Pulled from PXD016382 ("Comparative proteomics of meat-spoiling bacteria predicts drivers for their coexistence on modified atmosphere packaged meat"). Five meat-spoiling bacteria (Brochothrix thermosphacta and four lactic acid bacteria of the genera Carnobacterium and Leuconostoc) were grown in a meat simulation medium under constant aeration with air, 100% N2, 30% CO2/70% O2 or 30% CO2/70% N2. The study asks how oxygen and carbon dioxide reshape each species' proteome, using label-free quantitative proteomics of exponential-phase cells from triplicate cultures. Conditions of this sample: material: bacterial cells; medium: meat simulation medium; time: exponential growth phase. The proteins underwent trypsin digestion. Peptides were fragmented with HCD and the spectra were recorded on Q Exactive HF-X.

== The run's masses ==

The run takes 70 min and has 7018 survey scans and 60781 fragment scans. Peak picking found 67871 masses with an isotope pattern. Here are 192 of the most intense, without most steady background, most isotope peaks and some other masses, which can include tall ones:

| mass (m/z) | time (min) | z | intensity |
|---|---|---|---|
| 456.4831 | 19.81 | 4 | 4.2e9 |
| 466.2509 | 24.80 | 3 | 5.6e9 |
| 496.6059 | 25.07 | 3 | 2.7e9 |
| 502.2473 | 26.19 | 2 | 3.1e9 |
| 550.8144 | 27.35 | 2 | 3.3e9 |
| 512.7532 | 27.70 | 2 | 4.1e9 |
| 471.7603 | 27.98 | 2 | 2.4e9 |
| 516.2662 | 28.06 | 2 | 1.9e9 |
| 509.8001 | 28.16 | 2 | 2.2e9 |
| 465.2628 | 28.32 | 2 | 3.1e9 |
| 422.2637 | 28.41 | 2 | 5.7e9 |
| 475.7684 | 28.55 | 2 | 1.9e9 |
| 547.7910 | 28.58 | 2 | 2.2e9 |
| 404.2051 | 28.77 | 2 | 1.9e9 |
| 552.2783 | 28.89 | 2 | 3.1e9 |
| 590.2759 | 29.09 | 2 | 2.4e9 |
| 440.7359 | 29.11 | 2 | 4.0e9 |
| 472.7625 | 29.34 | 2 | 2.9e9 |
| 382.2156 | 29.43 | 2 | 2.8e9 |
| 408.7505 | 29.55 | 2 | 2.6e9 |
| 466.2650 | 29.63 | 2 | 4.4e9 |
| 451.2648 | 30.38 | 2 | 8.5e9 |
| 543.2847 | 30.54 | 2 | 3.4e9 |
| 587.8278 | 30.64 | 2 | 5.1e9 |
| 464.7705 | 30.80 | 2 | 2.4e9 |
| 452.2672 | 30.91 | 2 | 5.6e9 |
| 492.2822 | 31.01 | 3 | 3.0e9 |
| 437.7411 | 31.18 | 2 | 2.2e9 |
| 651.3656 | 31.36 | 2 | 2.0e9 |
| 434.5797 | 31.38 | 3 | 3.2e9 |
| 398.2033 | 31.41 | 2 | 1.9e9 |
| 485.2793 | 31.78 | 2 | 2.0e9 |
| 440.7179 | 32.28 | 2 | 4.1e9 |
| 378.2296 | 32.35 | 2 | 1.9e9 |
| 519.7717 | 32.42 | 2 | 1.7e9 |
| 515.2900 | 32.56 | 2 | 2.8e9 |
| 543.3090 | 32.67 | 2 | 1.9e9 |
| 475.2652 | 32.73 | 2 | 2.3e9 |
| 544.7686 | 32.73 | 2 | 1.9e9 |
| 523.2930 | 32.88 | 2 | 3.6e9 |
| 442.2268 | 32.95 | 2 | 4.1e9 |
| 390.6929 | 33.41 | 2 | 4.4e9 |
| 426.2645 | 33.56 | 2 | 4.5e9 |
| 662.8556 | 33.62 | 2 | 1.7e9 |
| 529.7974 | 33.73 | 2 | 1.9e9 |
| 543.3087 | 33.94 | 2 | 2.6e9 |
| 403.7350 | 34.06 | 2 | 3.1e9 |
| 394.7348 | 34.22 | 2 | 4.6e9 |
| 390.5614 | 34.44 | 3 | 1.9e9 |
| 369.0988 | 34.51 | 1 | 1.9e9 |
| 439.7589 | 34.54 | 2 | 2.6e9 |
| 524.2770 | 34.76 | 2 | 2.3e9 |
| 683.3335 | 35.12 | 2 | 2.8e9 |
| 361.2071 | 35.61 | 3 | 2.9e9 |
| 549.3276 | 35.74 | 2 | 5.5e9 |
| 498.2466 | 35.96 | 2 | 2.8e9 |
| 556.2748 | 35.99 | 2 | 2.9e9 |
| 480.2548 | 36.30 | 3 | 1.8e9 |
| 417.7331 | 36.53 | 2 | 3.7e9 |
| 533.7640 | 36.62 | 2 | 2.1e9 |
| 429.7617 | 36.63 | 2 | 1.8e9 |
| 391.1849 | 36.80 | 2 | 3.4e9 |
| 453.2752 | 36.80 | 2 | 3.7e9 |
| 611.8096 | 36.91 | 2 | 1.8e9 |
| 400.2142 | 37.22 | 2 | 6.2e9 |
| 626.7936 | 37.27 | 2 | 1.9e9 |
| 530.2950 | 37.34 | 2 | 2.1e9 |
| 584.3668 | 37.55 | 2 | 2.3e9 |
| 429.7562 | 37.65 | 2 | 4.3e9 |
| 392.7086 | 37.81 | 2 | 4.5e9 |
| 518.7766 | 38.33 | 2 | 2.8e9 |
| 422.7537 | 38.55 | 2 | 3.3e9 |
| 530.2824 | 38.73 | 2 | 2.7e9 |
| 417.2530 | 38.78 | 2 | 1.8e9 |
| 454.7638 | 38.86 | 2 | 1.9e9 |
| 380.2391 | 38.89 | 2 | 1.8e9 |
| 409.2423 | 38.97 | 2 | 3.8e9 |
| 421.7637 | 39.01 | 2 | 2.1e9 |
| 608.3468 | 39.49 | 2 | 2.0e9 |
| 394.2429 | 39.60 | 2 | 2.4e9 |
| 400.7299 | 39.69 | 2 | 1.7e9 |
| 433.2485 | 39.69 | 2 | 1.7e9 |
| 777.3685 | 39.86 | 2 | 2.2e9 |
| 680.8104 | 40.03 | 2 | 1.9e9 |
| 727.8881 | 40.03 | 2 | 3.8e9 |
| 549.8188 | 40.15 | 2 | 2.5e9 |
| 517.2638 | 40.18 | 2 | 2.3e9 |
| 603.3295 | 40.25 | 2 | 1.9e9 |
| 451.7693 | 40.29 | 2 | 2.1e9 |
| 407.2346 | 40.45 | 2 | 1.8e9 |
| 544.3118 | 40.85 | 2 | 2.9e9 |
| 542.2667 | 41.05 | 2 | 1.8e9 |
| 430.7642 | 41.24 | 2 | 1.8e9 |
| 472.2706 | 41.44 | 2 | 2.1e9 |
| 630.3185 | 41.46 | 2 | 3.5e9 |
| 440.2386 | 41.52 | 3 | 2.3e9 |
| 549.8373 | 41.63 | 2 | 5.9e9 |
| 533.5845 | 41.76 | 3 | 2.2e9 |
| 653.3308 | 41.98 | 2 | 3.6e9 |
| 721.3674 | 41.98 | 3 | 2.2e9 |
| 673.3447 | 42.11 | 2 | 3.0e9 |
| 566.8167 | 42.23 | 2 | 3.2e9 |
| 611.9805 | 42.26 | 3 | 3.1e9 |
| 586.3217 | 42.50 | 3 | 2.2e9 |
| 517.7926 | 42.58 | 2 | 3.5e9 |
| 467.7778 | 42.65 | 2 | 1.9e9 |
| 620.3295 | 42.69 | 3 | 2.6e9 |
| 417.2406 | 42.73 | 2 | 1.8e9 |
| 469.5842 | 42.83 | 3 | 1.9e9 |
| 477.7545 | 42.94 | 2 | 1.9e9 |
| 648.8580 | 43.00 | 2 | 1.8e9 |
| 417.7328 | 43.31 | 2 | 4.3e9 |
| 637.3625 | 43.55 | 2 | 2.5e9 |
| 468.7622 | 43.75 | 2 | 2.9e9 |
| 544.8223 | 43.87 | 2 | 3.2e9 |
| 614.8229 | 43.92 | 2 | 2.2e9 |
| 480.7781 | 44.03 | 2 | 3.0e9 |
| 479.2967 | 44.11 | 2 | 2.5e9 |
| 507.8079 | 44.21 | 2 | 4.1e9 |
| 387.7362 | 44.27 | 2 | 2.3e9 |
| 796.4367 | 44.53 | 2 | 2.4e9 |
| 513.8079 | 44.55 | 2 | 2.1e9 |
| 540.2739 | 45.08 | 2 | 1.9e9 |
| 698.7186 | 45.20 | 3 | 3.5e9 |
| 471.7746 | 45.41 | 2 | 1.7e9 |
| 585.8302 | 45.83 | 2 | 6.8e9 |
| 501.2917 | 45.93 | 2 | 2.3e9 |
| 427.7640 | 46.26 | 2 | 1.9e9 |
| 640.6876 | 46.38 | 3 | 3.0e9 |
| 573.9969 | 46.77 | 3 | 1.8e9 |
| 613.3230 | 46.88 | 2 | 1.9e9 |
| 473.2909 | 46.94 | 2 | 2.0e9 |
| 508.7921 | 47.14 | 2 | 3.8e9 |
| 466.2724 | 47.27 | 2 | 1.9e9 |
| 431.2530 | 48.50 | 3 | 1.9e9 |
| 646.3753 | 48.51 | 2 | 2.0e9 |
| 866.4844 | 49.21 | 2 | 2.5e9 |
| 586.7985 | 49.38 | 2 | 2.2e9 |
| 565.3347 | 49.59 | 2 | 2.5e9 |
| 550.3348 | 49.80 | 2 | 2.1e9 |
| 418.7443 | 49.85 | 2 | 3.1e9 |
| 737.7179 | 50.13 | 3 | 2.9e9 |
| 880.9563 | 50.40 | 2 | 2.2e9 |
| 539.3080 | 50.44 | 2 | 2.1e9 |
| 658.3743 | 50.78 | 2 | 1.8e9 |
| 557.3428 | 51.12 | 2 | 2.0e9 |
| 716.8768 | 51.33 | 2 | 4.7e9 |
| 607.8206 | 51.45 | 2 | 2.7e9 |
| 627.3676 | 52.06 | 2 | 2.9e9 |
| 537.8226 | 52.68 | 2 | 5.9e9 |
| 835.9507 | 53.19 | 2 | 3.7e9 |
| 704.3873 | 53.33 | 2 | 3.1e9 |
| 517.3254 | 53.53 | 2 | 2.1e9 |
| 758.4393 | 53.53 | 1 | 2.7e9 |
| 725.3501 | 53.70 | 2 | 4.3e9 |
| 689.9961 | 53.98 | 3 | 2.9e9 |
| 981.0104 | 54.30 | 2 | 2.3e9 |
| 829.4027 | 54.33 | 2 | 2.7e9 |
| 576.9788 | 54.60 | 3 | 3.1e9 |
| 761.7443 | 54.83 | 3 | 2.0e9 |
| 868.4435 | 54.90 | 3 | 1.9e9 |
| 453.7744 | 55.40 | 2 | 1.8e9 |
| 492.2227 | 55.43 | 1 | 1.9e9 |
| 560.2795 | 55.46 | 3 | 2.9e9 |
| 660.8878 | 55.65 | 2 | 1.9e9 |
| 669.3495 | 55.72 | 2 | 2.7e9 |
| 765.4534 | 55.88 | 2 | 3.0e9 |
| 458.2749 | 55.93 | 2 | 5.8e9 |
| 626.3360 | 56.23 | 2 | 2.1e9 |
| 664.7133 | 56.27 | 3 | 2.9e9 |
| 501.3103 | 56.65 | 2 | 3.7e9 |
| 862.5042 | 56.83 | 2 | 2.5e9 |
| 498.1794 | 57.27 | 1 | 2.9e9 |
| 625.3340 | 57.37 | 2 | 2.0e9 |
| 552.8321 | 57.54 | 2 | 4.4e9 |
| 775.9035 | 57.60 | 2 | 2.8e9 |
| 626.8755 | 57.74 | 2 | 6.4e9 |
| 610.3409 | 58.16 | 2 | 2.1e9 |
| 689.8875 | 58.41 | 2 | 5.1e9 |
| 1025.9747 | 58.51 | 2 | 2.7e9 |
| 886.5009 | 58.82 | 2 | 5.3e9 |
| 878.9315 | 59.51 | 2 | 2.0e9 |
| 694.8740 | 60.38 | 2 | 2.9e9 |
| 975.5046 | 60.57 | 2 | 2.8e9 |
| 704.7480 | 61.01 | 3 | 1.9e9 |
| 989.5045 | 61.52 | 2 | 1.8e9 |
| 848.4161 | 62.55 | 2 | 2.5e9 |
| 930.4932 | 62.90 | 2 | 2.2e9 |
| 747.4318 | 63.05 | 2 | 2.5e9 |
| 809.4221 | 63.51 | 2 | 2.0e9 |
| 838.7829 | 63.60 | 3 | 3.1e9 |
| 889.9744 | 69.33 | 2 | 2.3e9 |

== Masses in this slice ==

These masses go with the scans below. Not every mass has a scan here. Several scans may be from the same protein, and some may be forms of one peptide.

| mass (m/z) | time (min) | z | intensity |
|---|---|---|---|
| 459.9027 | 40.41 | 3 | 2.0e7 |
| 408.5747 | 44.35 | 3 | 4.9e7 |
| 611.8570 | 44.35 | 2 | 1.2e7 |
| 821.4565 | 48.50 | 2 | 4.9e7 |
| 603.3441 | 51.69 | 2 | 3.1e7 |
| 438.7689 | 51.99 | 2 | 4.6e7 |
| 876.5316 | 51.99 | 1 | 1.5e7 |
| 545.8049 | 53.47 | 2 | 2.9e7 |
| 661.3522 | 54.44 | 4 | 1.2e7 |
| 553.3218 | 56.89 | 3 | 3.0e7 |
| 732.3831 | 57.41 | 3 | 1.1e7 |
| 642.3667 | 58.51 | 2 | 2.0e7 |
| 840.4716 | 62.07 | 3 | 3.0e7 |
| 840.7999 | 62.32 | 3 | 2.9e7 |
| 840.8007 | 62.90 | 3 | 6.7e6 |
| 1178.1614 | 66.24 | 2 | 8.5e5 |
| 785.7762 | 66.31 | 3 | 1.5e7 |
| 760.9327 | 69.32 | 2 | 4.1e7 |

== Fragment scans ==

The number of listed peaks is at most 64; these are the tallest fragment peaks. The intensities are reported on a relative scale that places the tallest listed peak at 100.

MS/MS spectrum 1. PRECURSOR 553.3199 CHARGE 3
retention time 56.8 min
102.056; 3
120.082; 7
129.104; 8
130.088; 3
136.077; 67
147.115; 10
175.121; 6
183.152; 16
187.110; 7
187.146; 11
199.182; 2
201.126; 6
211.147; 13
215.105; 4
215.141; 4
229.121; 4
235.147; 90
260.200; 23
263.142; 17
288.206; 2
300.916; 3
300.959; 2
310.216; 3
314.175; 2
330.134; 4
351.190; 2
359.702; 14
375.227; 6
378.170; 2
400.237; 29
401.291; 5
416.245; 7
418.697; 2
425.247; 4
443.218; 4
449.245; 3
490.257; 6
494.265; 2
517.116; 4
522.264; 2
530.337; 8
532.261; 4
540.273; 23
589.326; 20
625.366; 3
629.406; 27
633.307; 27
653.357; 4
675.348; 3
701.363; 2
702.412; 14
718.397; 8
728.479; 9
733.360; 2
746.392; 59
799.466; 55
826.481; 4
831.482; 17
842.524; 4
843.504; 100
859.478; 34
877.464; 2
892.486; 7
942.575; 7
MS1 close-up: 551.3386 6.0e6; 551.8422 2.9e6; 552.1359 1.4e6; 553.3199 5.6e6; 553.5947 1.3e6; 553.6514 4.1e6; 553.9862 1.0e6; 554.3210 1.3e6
First choice: AFREELLPLVDDIK 99%
Protein: Glutamyl aminopeptidase (pepA, A0AB35G036)
Fragment ions:
mz,ion
102.056,imm(E)
120.082,imm(F)
129.104,y1-18
130.088,y1-17
147.115,y1
260.200,y2
310.216,internal PLV
330.134,internal VDD
375.227,y3
400.237,y7(2+)
425.247,internal PLVD
443.218,internal LVDD
490.257,y4
540.273,internal PLVDD
589.326,y5
633.307,b5
653.357,internal PLVDDI
702.412,y6
718.397,a6
746.392,b6
799.466,y7
831.482,a7
859.478,b7
Likely co-fragmented peptide: YVNVVELLR, charge 2, m/z 552.83; its peaks: y1 175.121, b2 263.142, y2 288.206, y3 401.291, y4 530.337, y5 629.406, y6 728.479, y7 842.524

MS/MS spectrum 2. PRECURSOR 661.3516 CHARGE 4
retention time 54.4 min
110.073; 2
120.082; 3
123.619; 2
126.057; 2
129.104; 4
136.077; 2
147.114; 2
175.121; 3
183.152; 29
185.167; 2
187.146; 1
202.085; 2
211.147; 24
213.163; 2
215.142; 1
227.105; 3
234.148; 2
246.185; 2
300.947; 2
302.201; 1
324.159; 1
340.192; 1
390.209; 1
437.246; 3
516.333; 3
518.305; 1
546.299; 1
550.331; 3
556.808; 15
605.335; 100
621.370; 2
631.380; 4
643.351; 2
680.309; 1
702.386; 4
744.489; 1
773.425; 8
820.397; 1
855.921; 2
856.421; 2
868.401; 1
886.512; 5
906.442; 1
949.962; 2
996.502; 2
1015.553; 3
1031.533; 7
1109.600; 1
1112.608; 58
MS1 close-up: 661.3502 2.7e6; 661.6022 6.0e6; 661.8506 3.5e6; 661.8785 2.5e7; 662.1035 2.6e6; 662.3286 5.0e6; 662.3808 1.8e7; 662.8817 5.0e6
First choice: LKEFLLSTAEDNHIPYQYFVSK 90%
Protein: Glutamyl aminopeptidase (pepA, A0AB35G036)
Fragment ions:
mz,ion
110.073,imm(H)
120.082,imm(F)
129.104,y1-18
136.077,imm(Y)
147.114,y1
234.148,y2
518.305,b4
631.380,b5
643.351,y5
820.397,y13(2+)
855.921,y14(2+)
856.421,y14(2+) isotope
906.442,y15(2+)
949.962,y16(2+)
1031.533,y8
Likely co-fragmented peptide: LPPELAADIIDR, charge 2, m/z 661.88; its peaks: y1 175.121, b2 211.147, b4 437.246, b5 550.331, b6 621.370, y6 702.386, y7 773.425, y8 886.512, y9 1015.553, y10 1112.608

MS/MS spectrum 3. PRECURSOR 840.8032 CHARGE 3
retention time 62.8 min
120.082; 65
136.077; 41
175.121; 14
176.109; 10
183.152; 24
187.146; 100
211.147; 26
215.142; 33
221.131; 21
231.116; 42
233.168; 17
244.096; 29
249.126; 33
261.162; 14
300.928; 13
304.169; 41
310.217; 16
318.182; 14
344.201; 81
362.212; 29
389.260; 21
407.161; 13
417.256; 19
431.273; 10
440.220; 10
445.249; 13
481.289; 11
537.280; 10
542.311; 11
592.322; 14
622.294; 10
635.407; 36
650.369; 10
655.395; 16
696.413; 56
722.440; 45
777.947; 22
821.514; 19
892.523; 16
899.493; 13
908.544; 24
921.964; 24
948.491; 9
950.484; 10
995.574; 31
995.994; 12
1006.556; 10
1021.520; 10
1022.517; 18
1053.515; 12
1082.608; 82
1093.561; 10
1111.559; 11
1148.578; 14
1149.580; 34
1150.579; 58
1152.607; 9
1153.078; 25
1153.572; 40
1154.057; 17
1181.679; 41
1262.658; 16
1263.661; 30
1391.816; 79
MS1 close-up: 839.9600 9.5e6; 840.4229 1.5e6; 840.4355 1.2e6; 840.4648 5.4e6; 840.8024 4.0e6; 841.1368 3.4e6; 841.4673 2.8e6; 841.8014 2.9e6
First choice: FTLFTIN[+0.9840]GAYPIVSSSVSPHLLR 90%
Protein: Glutamyl aminopeptidase (pepA, A0AB35G036)
Fragment ions:
mz,ion
120.082,imm(F)
136.077,imm(Y)
175.121,y1
183.152,internal PI-28
187.146,internal TL-28
211.147,internal PI
215.142,internal TL
221.131,a2
231.116,b2-18
233.168,internal LF-28
244.096,internal N[+0.9840]GA
249.126,b2
261.162,internal LF
310.217,internal PIV
344.201,b3-18
362.212,b3
407.161,internal N[+0.9840]GAY
445.249,internal AYPI
592.322,b5-18
635.407,y5
696.413,y13(2+)
722.440,y6
777.947,y14(2+)
821.514,y7
899.493,y17(2+)
908.544,y8
948.491,b9-18
995.574,y9
1006.556,y19(2+)
1082.608,y10
1111.559,b10-18
1181.679,y11
1391.816,y13

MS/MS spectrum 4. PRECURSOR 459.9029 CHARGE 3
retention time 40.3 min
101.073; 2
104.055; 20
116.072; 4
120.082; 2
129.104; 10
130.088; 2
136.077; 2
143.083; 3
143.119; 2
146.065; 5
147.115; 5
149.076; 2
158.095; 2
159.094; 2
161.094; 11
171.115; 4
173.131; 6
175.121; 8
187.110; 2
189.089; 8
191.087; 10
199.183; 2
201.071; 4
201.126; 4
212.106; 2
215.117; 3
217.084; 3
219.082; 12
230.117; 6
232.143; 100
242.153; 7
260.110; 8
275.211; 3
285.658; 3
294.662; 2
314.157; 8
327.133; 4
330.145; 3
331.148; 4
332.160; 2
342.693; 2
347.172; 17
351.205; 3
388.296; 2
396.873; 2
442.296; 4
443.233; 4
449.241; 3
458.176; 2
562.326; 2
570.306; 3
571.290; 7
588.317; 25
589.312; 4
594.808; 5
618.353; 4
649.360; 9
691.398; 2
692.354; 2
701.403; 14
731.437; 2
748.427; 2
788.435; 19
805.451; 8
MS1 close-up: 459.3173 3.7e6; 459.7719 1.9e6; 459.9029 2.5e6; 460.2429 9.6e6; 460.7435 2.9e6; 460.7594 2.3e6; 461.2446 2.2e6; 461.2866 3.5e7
First choice: unknown

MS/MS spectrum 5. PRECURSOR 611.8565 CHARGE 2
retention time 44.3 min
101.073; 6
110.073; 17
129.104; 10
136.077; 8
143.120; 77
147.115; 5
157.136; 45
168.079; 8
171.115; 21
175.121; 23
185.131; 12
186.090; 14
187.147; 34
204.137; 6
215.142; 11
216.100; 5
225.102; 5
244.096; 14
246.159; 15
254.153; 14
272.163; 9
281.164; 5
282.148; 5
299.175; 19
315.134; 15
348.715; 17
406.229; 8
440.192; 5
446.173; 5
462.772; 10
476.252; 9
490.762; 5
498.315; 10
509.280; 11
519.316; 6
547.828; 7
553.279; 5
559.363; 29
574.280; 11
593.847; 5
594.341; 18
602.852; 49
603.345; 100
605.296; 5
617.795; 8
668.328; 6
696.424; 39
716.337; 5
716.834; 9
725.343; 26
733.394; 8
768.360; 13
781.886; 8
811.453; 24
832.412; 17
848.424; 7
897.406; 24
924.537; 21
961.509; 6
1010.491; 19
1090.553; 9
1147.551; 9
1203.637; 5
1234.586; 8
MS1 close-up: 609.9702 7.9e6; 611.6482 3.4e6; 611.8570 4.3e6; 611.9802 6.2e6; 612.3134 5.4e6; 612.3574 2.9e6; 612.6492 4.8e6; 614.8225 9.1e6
First choice: QGILDHGTLLR 99%
Protein: Glutamyl aminopeptidase (pepA, A0AB35G036)
Fragment ions:
mz,ion
101.073,a1
110.073,imm(H)
168.079,b2-18
175.121,y1
186.090,b2
187.147,internal TL-28
215.142,internal TL
281.164,b3-18
282.148,b3-17
299.175,b3
348.715,y6(2+)
406.229,y7(2+)
462.772,y8(2+)
509.280,b5-18
519.316,y9(2+)
547.828,y10(2+)
559.363,y5
602.852,p-18(2+)
603.345,p-17(2+)
696.424,y6
811.453,y7
924.537,y8
Likely co-fragmented peptide: GITINTSHIEYETEAR, charge 3, m/z 611.98; its peaks: b2 171.115, y2 246.159, b3 272.163, y4 476.252, y5 605.296, y6 768.360, y7 897.406, y8 1010.491, y9 1147.551, y10 1234.586

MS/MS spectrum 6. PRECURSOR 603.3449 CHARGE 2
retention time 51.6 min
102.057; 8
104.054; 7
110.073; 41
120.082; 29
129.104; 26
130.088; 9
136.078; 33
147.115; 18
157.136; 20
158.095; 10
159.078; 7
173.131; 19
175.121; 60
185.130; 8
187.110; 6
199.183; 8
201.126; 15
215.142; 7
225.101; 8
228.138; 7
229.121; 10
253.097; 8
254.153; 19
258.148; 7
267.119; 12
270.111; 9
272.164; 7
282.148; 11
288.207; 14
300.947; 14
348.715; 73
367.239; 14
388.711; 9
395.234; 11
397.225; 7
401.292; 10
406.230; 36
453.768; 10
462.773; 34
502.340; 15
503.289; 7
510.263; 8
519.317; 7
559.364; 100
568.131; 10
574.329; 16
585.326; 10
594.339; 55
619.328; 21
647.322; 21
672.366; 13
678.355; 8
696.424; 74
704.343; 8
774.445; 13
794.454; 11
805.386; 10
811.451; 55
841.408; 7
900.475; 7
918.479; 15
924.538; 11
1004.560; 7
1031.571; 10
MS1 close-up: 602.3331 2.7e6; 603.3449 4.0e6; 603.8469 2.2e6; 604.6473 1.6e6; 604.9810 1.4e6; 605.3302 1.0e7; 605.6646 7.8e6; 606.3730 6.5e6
Against scan 5, this peptide measures about 17.02 Da lighter. Shared peaks include scan 5's y5, y6, y6(2+), y7, y7(2+), y8, y8(2+) and y9(2+). Moved by the same mass: scan 5's b3 to 282.148.
First choice: [-17.0265]-QGILDHGTLLR 99%
Protein: Glutamyl aminopeptidase (pepA, A0AB35G036)
Fragment ions:
mz,ion
110.073,imm(H)
158.095,y1-17
159.078,internal GT
175.121,y1
201.126,internal LD-28
215.142,internal TL
225.101,internal DH-28
229.121,internal LD
253.097,internal DH
254.153,a3
272.164,internal GTL
282.148,b3
288.207,y2
348.715,y6(2+)
367.239,a4
395.234,b4
397.225,y7-18(2+)
401.292,y3
406.230,y7(2+)
453.768,y8-18(2+)
462.773,y8(2+)
502.340,y4
510.263,b5
519.317,y9(2+)
559.364,y5
594.339,p-18(2+)
619.328,a6
647.322,b6
696.424,y6
704.343,b7
805.386,b8
811.451,y7
900.475,b9-18
918.479,b9
924.538,y8
1031.571,b10

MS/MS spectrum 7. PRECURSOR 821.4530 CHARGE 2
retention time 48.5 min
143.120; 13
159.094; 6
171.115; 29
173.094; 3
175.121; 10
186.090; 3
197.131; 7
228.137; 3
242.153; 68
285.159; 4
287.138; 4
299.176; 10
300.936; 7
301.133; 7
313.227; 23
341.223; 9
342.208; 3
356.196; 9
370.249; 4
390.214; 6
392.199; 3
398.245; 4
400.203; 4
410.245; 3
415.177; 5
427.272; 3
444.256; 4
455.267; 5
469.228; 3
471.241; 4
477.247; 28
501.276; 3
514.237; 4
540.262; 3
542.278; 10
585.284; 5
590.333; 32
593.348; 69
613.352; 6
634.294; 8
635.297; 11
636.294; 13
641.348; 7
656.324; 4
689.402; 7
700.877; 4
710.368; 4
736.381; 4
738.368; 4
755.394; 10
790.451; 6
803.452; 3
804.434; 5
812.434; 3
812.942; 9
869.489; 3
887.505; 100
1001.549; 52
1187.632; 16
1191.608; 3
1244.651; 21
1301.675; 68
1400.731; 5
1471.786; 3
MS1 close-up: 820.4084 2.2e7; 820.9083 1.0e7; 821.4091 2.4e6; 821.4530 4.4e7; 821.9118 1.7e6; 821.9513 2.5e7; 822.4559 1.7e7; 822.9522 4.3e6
First choice: VAAVGGWNPTVISSQR 99%
Protein: Glutamyl aminopeptidase (pepA, A0AB35G036)
Fragment ions:
mz,ion
143.120,a2
159.094,imm(W)
171.115,b2
175.121,y1
228.137,internal AVG
242.153,b3
285.159,internal AVGG
299.176,internal AAVG
301.133,internal WN
313.227,a4
341.223,b4
370.249,a5
390.214,y3
398.245,b5
400.203,internal VGGW
415.177,internal GGWN
427.272,a6
444.256,y8(2+)
455.267,b6
477.247,y4
501.276,y9(2+)
590.333,y5
613.352,a7
641.348,b7
689.402,y6
700.877,y13(2+)
738.368,b8-17
755.394,b8
790.451,y7
812.942,p-17(2+)
869.489,y8-18
887.505,y8
1001.549,y9
1187.632,y10
1244.651,y11
1301.675,y12
1471.786,y14

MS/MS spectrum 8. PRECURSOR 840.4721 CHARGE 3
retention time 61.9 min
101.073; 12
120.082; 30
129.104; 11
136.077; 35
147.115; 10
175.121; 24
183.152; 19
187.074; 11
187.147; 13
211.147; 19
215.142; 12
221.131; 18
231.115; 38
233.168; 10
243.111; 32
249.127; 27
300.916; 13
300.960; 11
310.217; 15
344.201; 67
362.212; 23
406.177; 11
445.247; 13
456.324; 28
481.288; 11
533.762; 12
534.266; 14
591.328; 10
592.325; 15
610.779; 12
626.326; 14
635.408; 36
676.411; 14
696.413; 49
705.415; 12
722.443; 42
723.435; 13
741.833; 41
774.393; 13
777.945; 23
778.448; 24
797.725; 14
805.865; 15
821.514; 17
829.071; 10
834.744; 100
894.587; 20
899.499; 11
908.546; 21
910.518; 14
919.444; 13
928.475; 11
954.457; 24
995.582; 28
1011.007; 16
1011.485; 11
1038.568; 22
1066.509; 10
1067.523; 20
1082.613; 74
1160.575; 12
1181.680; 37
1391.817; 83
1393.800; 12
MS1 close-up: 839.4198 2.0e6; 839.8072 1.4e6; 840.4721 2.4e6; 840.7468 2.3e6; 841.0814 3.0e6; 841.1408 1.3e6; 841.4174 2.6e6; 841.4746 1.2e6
Against scan 3, the neutral mass is about 0.99 Da lighter. Recurring here: that scan's y7, y8, y9, y10, y11, y13, y13(2+) and y14(2+).
First choice: FTLFTINGAYPIVSSSVSPHLLR 99%
Protein: Glutamyl aminopeptidase (pepA, A0AB35G036)
Fragment ions:
mz,ion
120.082,imm(F)
136.077,imm(Y)
175.121,y1
183.152,internal PI-28
187.147,internal TL-28
211.147,internal PI
215.142,internal TL
221.131,a2
231.115,b2-18
243.111,internal NGA
249.127,b2
310.217,internal PIV
344.201,b3-18
362.212,b3
406.177,internal NGAY
445.247,internal AYPI
592.325,b5-18
635.408,y5
696.413,y13(2+)
705.415,y6-17
722.443,y6
777.945,y14(2+)
778.448,y14(2+) isotope
821.514,y7
908.546,y8
995.582,y9
1082.613,y10
1181.680,y11
1391.817,y13

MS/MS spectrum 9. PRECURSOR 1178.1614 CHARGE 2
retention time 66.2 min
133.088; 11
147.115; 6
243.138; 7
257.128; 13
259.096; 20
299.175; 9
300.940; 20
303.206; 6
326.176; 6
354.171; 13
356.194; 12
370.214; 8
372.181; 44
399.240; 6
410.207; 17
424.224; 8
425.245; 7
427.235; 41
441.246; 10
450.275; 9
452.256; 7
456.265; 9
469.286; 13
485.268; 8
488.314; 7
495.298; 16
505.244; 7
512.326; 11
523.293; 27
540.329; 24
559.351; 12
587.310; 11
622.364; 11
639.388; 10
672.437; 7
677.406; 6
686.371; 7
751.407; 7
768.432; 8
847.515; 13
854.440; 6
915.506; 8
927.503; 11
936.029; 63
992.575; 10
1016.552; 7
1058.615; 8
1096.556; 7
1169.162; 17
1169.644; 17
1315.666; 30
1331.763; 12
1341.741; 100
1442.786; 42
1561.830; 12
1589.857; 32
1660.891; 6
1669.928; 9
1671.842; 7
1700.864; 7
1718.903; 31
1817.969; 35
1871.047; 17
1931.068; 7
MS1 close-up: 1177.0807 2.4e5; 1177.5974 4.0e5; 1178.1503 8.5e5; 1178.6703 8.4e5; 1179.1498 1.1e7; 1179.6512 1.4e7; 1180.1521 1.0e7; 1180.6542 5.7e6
First choice: EELLPLVDDIKQDGLGGIFGVK 99%
Protein: Glutamyl aminopeptidase (pepA, A0AB35G036)
Fragment ions:
mz,ion
147.115,y1
259.096,b2
303.206,y3
354.171,b3-18
372.181,b3
425.245,internal PLVD
450.275,y4
485.268,b4
677.406,y7
847.515,y9
927.503,y18-17(2+)
936.029,y18(2+)
992.575,y19(2+)
1169.162,p-18(2+)
1169.644,p-17(2+)
1331.763,y13
1561.830,y15
1660.891,y16
1718.903,b16-17
1871.047,y18
Likely co-fragmented peptide: AVANAIVEFTPADVESALALEVK, charge 2, m/z 1179.15; its peaks: b5 427.235, y4 488.314, y5 559.351, b7 639.388, y6 672.437, b8 768.432, b9 915.506, b10 1016.552, y10 1058.615, y13 1341.741, y14 1442.786, y15 1589.857, y17 1817.969, y18 1931.068

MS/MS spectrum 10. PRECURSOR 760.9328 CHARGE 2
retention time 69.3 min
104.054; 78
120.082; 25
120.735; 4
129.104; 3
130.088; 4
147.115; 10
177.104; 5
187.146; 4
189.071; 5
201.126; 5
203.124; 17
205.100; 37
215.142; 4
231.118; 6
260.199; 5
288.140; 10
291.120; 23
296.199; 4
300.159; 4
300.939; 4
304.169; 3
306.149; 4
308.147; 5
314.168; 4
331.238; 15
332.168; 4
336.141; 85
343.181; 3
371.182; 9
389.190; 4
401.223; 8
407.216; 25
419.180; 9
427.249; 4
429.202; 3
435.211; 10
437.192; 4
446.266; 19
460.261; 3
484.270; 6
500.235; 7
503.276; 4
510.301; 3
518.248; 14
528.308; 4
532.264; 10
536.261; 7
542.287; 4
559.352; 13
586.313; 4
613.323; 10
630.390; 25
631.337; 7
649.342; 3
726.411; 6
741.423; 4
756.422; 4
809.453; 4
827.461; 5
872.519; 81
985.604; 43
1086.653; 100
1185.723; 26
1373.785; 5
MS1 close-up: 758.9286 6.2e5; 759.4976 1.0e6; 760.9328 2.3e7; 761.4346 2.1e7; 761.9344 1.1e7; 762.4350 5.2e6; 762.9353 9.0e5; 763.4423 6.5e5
First choice: FGMVTILEALDALK 99%
Protein: Glutamyl aminopeptidase (pepA, A0AB35G036)
Fragment ions:
mz,ion
104.054,imm(M)
120.082,imm(F)
129.104,y1-18
130.088,y1-17
147.115,y1
177.104,a2
187.146,internal TI-28
189.071,internal GM
201.126,internal VT
203.124,internal MV-28
205.100,b2
215.142,internal TI
231.118,internal MV
260.199,y2
288.140,internal GMV
300.159,internal ALD
308.147,a3
331.238,y3
332.168,internal MVT
336.141,b3
389.190,internal GMVT
407.216,a4
429.202,internal EALD
435.211,b4
446.266,y4
518.248,b5-18
536.261,b5
559.352,y5
630.390,y6
631.337,b6-18
649.342,b6
741.423,y7-18
872.519,y8
985.604,y9
1086.653,y10
1185.723,y11
1373.785,y13

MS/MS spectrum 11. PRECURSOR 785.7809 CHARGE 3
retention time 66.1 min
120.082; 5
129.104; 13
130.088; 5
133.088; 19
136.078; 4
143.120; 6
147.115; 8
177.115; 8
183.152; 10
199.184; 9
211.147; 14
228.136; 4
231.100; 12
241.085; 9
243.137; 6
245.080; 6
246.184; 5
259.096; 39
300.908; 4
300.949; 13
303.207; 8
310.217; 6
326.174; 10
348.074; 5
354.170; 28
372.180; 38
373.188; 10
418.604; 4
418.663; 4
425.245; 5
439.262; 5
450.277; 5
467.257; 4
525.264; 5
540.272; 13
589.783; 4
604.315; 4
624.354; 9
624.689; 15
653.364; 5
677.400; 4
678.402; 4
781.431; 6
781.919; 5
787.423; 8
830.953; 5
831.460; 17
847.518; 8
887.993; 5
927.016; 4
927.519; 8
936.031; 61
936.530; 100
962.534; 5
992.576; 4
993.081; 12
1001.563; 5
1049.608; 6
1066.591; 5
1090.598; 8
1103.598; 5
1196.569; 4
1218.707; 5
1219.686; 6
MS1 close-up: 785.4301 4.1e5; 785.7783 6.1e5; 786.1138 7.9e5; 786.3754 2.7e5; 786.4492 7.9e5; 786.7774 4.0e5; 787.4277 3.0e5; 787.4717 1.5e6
The same neutral mass as scan 9, at another charge and at about the same time. Shared peaks include scan 9's b3, y1, y3, y4, y7, y9, y18(2+) and y19(2+).
First choice: EELLPLVDDIKQDGLGGIFGVK 90%
Protein: Glutamyl aminopeptidase (pepA, A0AB35G036)
Fragment ions:
mz,ion
120.082,imm(F)
129.104,y1-18
130.088,y1-17
147.115,y1
183.152,internal LP-28
211.147,internal LP
228.136,internal GLG
231.100,a2
241.085,b2-18
243.137,internal EL
246.184,y2
259.096,b2
303.207,y3
310.217,internal PLV
354.170,b3-18
372.180,b3
425.245,internal PLVD
450.277,y4
467.257,b4-18
540.272,internal PLVDD
624.354,b11-18(2+)
677.400,y7
781.431,y15(2+)
830.953,y16(2+)
831.460,b15-17(2+)
847.518,y9
887.993,b17-18(2+)
927.016,y18-18(2+)
927.519,y18-17(2+)
936.031,y18(2+)
936.530,y18(2+) isotope
962.534,y10
992.576,y19(2+)
1090.598,y11
1218.707,y12

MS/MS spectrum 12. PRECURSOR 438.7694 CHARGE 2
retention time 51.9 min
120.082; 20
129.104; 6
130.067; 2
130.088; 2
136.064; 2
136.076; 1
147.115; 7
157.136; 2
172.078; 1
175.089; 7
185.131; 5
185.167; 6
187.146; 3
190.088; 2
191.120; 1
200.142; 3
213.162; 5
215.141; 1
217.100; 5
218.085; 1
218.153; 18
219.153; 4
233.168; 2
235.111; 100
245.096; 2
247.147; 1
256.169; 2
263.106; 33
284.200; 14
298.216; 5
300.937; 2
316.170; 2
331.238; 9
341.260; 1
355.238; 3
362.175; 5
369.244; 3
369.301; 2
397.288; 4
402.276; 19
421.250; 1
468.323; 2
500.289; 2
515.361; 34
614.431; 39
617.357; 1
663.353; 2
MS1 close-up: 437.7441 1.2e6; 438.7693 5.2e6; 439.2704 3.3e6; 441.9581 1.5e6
First choice: DFVIAIAK 99%
Protein: Glutamyl aminopeptidase (pepA, A0AB35G036)
Fragment ions:
mz,ion
120.082,imm(F)
129.104,y1-18
130.088,y1-17
147.115,y1
157.136,internal IA-28
185.131,internal IA
185.167,internal VI-28
200.142,y2-18
213.162,internal VI
218.153,y2
219.153,internal FV-28
235.111,a2
245.096,b2-18
247.147,internal FV
256.169,internal AIA
263.106,b2
284.200,internal VIA
298.216,internal IAI
331.238,y3
362.175,b3
397.288,internal VIAI
402.276,y4
515.361,y5
614.431,y6

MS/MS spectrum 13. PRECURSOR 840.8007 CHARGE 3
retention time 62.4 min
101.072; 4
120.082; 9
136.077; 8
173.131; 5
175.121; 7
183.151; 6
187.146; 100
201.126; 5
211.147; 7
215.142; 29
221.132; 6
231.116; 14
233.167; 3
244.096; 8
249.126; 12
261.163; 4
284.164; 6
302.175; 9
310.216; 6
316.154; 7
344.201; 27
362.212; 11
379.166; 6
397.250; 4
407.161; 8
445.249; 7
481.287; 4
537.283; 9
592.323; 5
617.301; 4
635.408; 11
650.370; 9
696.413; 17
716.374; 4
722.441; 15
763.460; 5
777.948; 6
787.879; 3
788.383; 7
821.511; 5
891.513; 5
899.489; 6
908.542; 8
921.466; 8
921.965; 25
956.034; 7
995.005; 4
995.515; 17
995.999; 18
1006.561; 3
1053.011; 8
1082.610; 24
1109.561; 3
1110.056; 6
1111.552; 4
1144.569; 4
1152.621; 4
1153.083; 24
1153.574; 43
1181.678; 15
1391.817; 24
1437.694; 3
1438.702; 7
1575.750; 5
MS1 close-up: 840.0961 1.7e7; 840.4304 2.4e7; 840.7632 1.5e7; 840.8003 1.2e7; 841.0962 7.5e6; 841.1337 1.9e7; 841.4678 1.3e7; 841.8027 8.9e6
Same precursor as scan 3 and at about the same time. The peaks in common include that scan's y8, y10, y11, y13, y13(2+), y14(2+), y17(2+) and y19(2+).
First choice: FTLFTIN[+0.9840]GAYPIVSSSVSPHLLR 95%
Protein: Glutamyl aminopeptidase (pepA, A0AB35G036)
Fragment ions:
mz,ion
120.082,imm(F)
136.077,imm(Y)
175.121,y1
221.132,a2
231.116,b2-18
244.096,internal N[+0.9840]GA
249.126,b2
284.164,internal VSP
310.216,internal PIV
344.201,b3-18
362.212,b3
397.250,internal PIVS
407.161,internal N[+0.9840]GAY
445.249,internal AYPI
592.323,b5-18
635.408,y5
696.413,y13(2+)
722.441,y6
777.948,y14(2+)
821.511,y7
891.513,y8-17
899.489,y17(2+)
908.542,y8
956.034,y18(2+)
1006.561,y19(2+)
1082.610,y10
1111.552,b10-18
1181.678,y11
1391.817,y13

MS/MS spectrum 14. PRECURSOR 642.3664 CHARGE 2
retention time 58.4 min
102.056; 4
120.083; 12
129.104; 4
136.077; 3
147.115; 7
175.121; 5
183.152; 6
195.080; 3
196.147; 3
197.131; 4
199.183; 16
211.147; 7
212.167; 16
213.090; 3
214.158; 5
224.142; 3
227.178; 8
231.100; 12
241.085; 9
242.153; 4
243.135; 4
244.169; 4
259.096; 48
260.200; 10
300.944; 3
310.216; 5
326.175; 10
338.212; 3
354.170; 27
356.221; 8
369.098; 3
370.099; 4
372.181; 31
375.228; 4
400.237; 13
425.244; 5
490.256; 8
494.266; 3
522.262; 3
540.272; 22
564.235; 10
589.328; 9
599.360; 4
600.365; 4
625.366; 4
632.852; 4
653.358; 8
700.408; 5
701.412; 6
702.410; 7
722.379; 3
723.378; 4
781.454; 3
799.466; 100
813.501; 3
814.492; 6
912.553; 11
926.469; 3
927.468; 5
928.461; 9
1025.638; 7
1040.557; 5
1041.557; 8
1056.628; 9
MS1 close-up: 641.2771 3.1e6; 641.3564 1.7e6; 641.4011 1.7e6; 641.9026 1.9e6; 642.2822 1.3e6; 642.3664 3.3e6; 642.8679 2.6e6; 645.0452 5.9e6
Compared with scan 1, the neutral mass is about 374.22 Da lighter. Recurring here: that scan's y1, y2, y3, y4, y5, y6, y7 and y7(2+). Moved by the same mass: that scan's b6 to 372.181 (b3 here).
First choice: EELLPLVDDIK 99%
Protein: Glutamyl aminopeptidase (pepA, A0AB35G036)
Fragment ions:
mz,ion
102.056,a1
129.104,y1-18
147.115,y1
183.152,internal LP-28
199.183,internal LL-28
211.147,internal LP
227.178,internal LL
231.100,a2
241.085,b2-18
243.135,internal EL
259.096,b2
260.200,y2
310.216,internal PLV
338.212,internal ELL-18
354.170,b3-18
356.221,internal ELL
372.181,b3
375.228,y3
400.237,y7(2+)
425.244,internal PLVD
490.256,y4
540.272,internal PLVDD
589.328,y5
653.358,internal PLVDDI
702.410,y6
781.454,y7-18
799.466,y7
912.553,y8
1025.638,y9

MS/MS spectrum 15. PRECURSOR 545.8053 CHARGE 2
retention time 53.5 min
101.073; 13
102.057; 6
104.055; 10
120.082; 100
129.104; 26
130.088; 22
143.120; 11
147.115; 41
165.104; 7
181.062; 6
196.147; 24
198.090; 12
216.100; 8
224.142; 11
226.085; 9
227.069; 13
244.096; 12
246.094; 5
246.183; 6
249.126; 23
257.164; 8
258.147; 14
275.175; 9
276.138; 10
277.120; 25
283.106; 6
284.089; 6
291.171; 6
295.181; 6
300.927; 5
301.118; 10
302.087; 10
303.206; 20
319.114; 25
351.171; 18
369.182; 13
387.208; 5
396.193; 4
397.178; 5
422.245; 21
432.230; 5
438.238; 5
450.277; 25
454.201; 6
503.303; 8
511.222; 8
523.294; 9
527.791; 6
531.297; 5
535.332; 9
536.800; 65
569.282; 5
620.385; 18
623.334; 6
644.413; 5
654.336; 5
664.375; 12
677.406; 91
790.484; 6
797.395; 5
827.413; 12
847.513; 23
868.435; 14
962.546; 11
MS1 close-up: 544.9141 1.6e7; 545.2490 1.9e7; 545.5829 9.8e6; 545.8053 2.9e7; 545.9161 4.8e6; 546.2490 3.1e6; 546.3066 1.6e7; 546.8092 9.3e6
Compared with scan 9, the neutral mass is about 1264.71 Da lighter. Recurring here: scan 9's y1, y3, y4, y7 and y9.
First choice: QDGLGGIFGVK 99%
Protein: Glutamyl aminopeptidase (pepA, A0AB35G036)
Fragment ions:
mz,ion
101.073,a1
120.082,imm(F)
129.104,y1-18
130.088,y1-17
147.115,y1
216.100,a2
226.085,b2-18
227.069,b2-17
244.096,b2
246.183,y2
283.106,b3-18
284.089,b3-17
301.118,b3
303.206,y3
396.193,b4-18
397.178,b4-17
450.277,y4
454.201,b5-17
511.222,b6-17
536.800,p-18(2+)
620.385,y6
677.406,y7
790.484,y8
827.413,b9-18
847.513,y9
962.546,y10

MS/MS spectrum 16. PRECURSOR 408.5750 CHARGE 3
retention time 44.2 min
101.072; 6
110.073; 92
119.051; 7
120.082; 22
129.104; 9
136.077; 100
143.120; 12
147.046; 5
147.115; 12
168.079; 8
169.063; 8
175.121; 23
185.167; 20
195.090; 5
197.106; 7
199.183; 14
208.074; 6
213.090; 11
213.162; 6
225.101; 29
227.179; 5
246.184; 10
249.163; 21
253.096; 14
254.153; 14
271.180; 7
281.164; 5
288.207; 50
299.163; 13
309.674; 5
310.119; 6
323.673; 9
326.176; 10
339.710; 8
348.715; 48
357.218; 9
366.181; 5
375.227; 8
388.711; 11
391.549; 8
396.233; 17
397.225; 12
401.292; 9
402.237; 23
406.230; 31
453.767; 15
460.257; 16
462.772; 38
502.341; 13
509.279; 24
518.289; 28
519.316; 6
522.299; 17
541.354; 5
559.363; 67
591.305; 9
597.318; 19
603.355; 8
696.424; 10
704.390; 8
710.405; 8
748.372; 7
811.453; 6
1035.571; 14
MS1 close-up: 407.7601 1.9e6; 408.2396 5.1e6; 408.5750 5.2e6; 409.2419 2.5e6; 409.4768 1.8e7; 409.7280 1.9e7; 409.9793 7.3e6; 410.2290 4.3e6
First choice: QGILDHGTLLR selected as M+1 99%
Protein: Glutamyl aminopeptidase (pepA, A0AB35G036)
Fragment ions:
mz,ion
101.072,a1
110.073,imm(H)
168.079,b2-18
169.063,b2-17
175.121,y1
195.090,internal HG
199.183,internal IL-28
225.101,internal DH-28
227.179,internal IL
253.096,internal DH
271.180,a3
281.164,b3-18
288.207,y2
310.119,internal DHG
323.673,b6-18(2+)
339.710,y6-18(2+)
348.715,y6(2+)
366.181,internal LDH
397.225,y7-18(2+)
401.292,y3
402.237,p-18(3+)
406.230,y7(2+)
453.767,y8-18(2+)
462.772,y8(2+)
502.341,y4
509.279,b5-18
519.316,y9(2+)
541.354,y5-18
559.363,y5
696.424,y6
811.453,y7

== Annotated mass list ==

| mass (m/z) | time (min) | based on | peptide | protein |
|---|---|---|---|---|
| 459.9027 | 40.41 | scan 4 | unknown | - |
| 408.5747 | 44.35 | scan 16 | QGILDHGTLLR selected as M+1 | pepA |
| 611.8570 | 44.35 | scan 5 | QGILDHGTLLR | pepA |
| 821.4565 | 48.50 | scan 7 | VAAVGGWNPTVISSQR | pepA |
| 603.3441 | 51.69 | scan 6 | [-17.0265]-QGILDHGTLLR | pepA |
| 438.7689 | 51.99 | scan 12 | DFVIAIAK | pepA |
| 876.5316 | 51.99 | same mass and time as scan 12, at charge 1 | DFVIAIAK | pepA |
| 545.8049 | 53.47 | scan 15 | QDGLGGIFGVK | pepA |
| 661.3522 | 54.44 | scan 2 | LKEFLLSTAEDNHIPYQYFVSK | pepA |
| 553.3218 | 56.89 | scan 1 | AFREELLPLVDDIK | pepA |
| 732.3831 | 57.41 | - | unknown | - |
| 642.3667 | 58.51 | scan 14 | EELLPLVDDIK | pepA |
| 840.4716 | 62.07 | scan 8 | FTLFTINGAYPIVSSSVSPHLLR | pepA |
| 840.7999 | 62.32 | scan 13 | FTLFTIN[+0.9840]GAYPIVSSSVSPHLLR | pepA |
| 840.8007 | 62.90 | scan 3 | FTLFTIN[+0.9840]GAYPIVSSSVSPHLLR | pepA |
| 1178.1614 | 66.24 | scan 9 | EELLPLVDDIKQDGLGGIFGVK | pepA |
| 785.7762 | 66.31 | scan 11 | EELLPLVDDIKQDGLGGIFGVK | pepA |
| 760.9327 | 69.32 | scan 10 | FGMVTILEALDALK | pepA |

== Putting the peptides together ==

- Scans 1, 2, 3, 5, 6, 7, 8, 9, 10, 11, 12, 13, 14, 15 and 16: 10 peptides of Glutamyl aminopeptidase (pepA, A0AB35G036). These scans cover residues 28-52, 86-124, 185-198, 251-261, 273-294 and 338-345 of its 358 residues.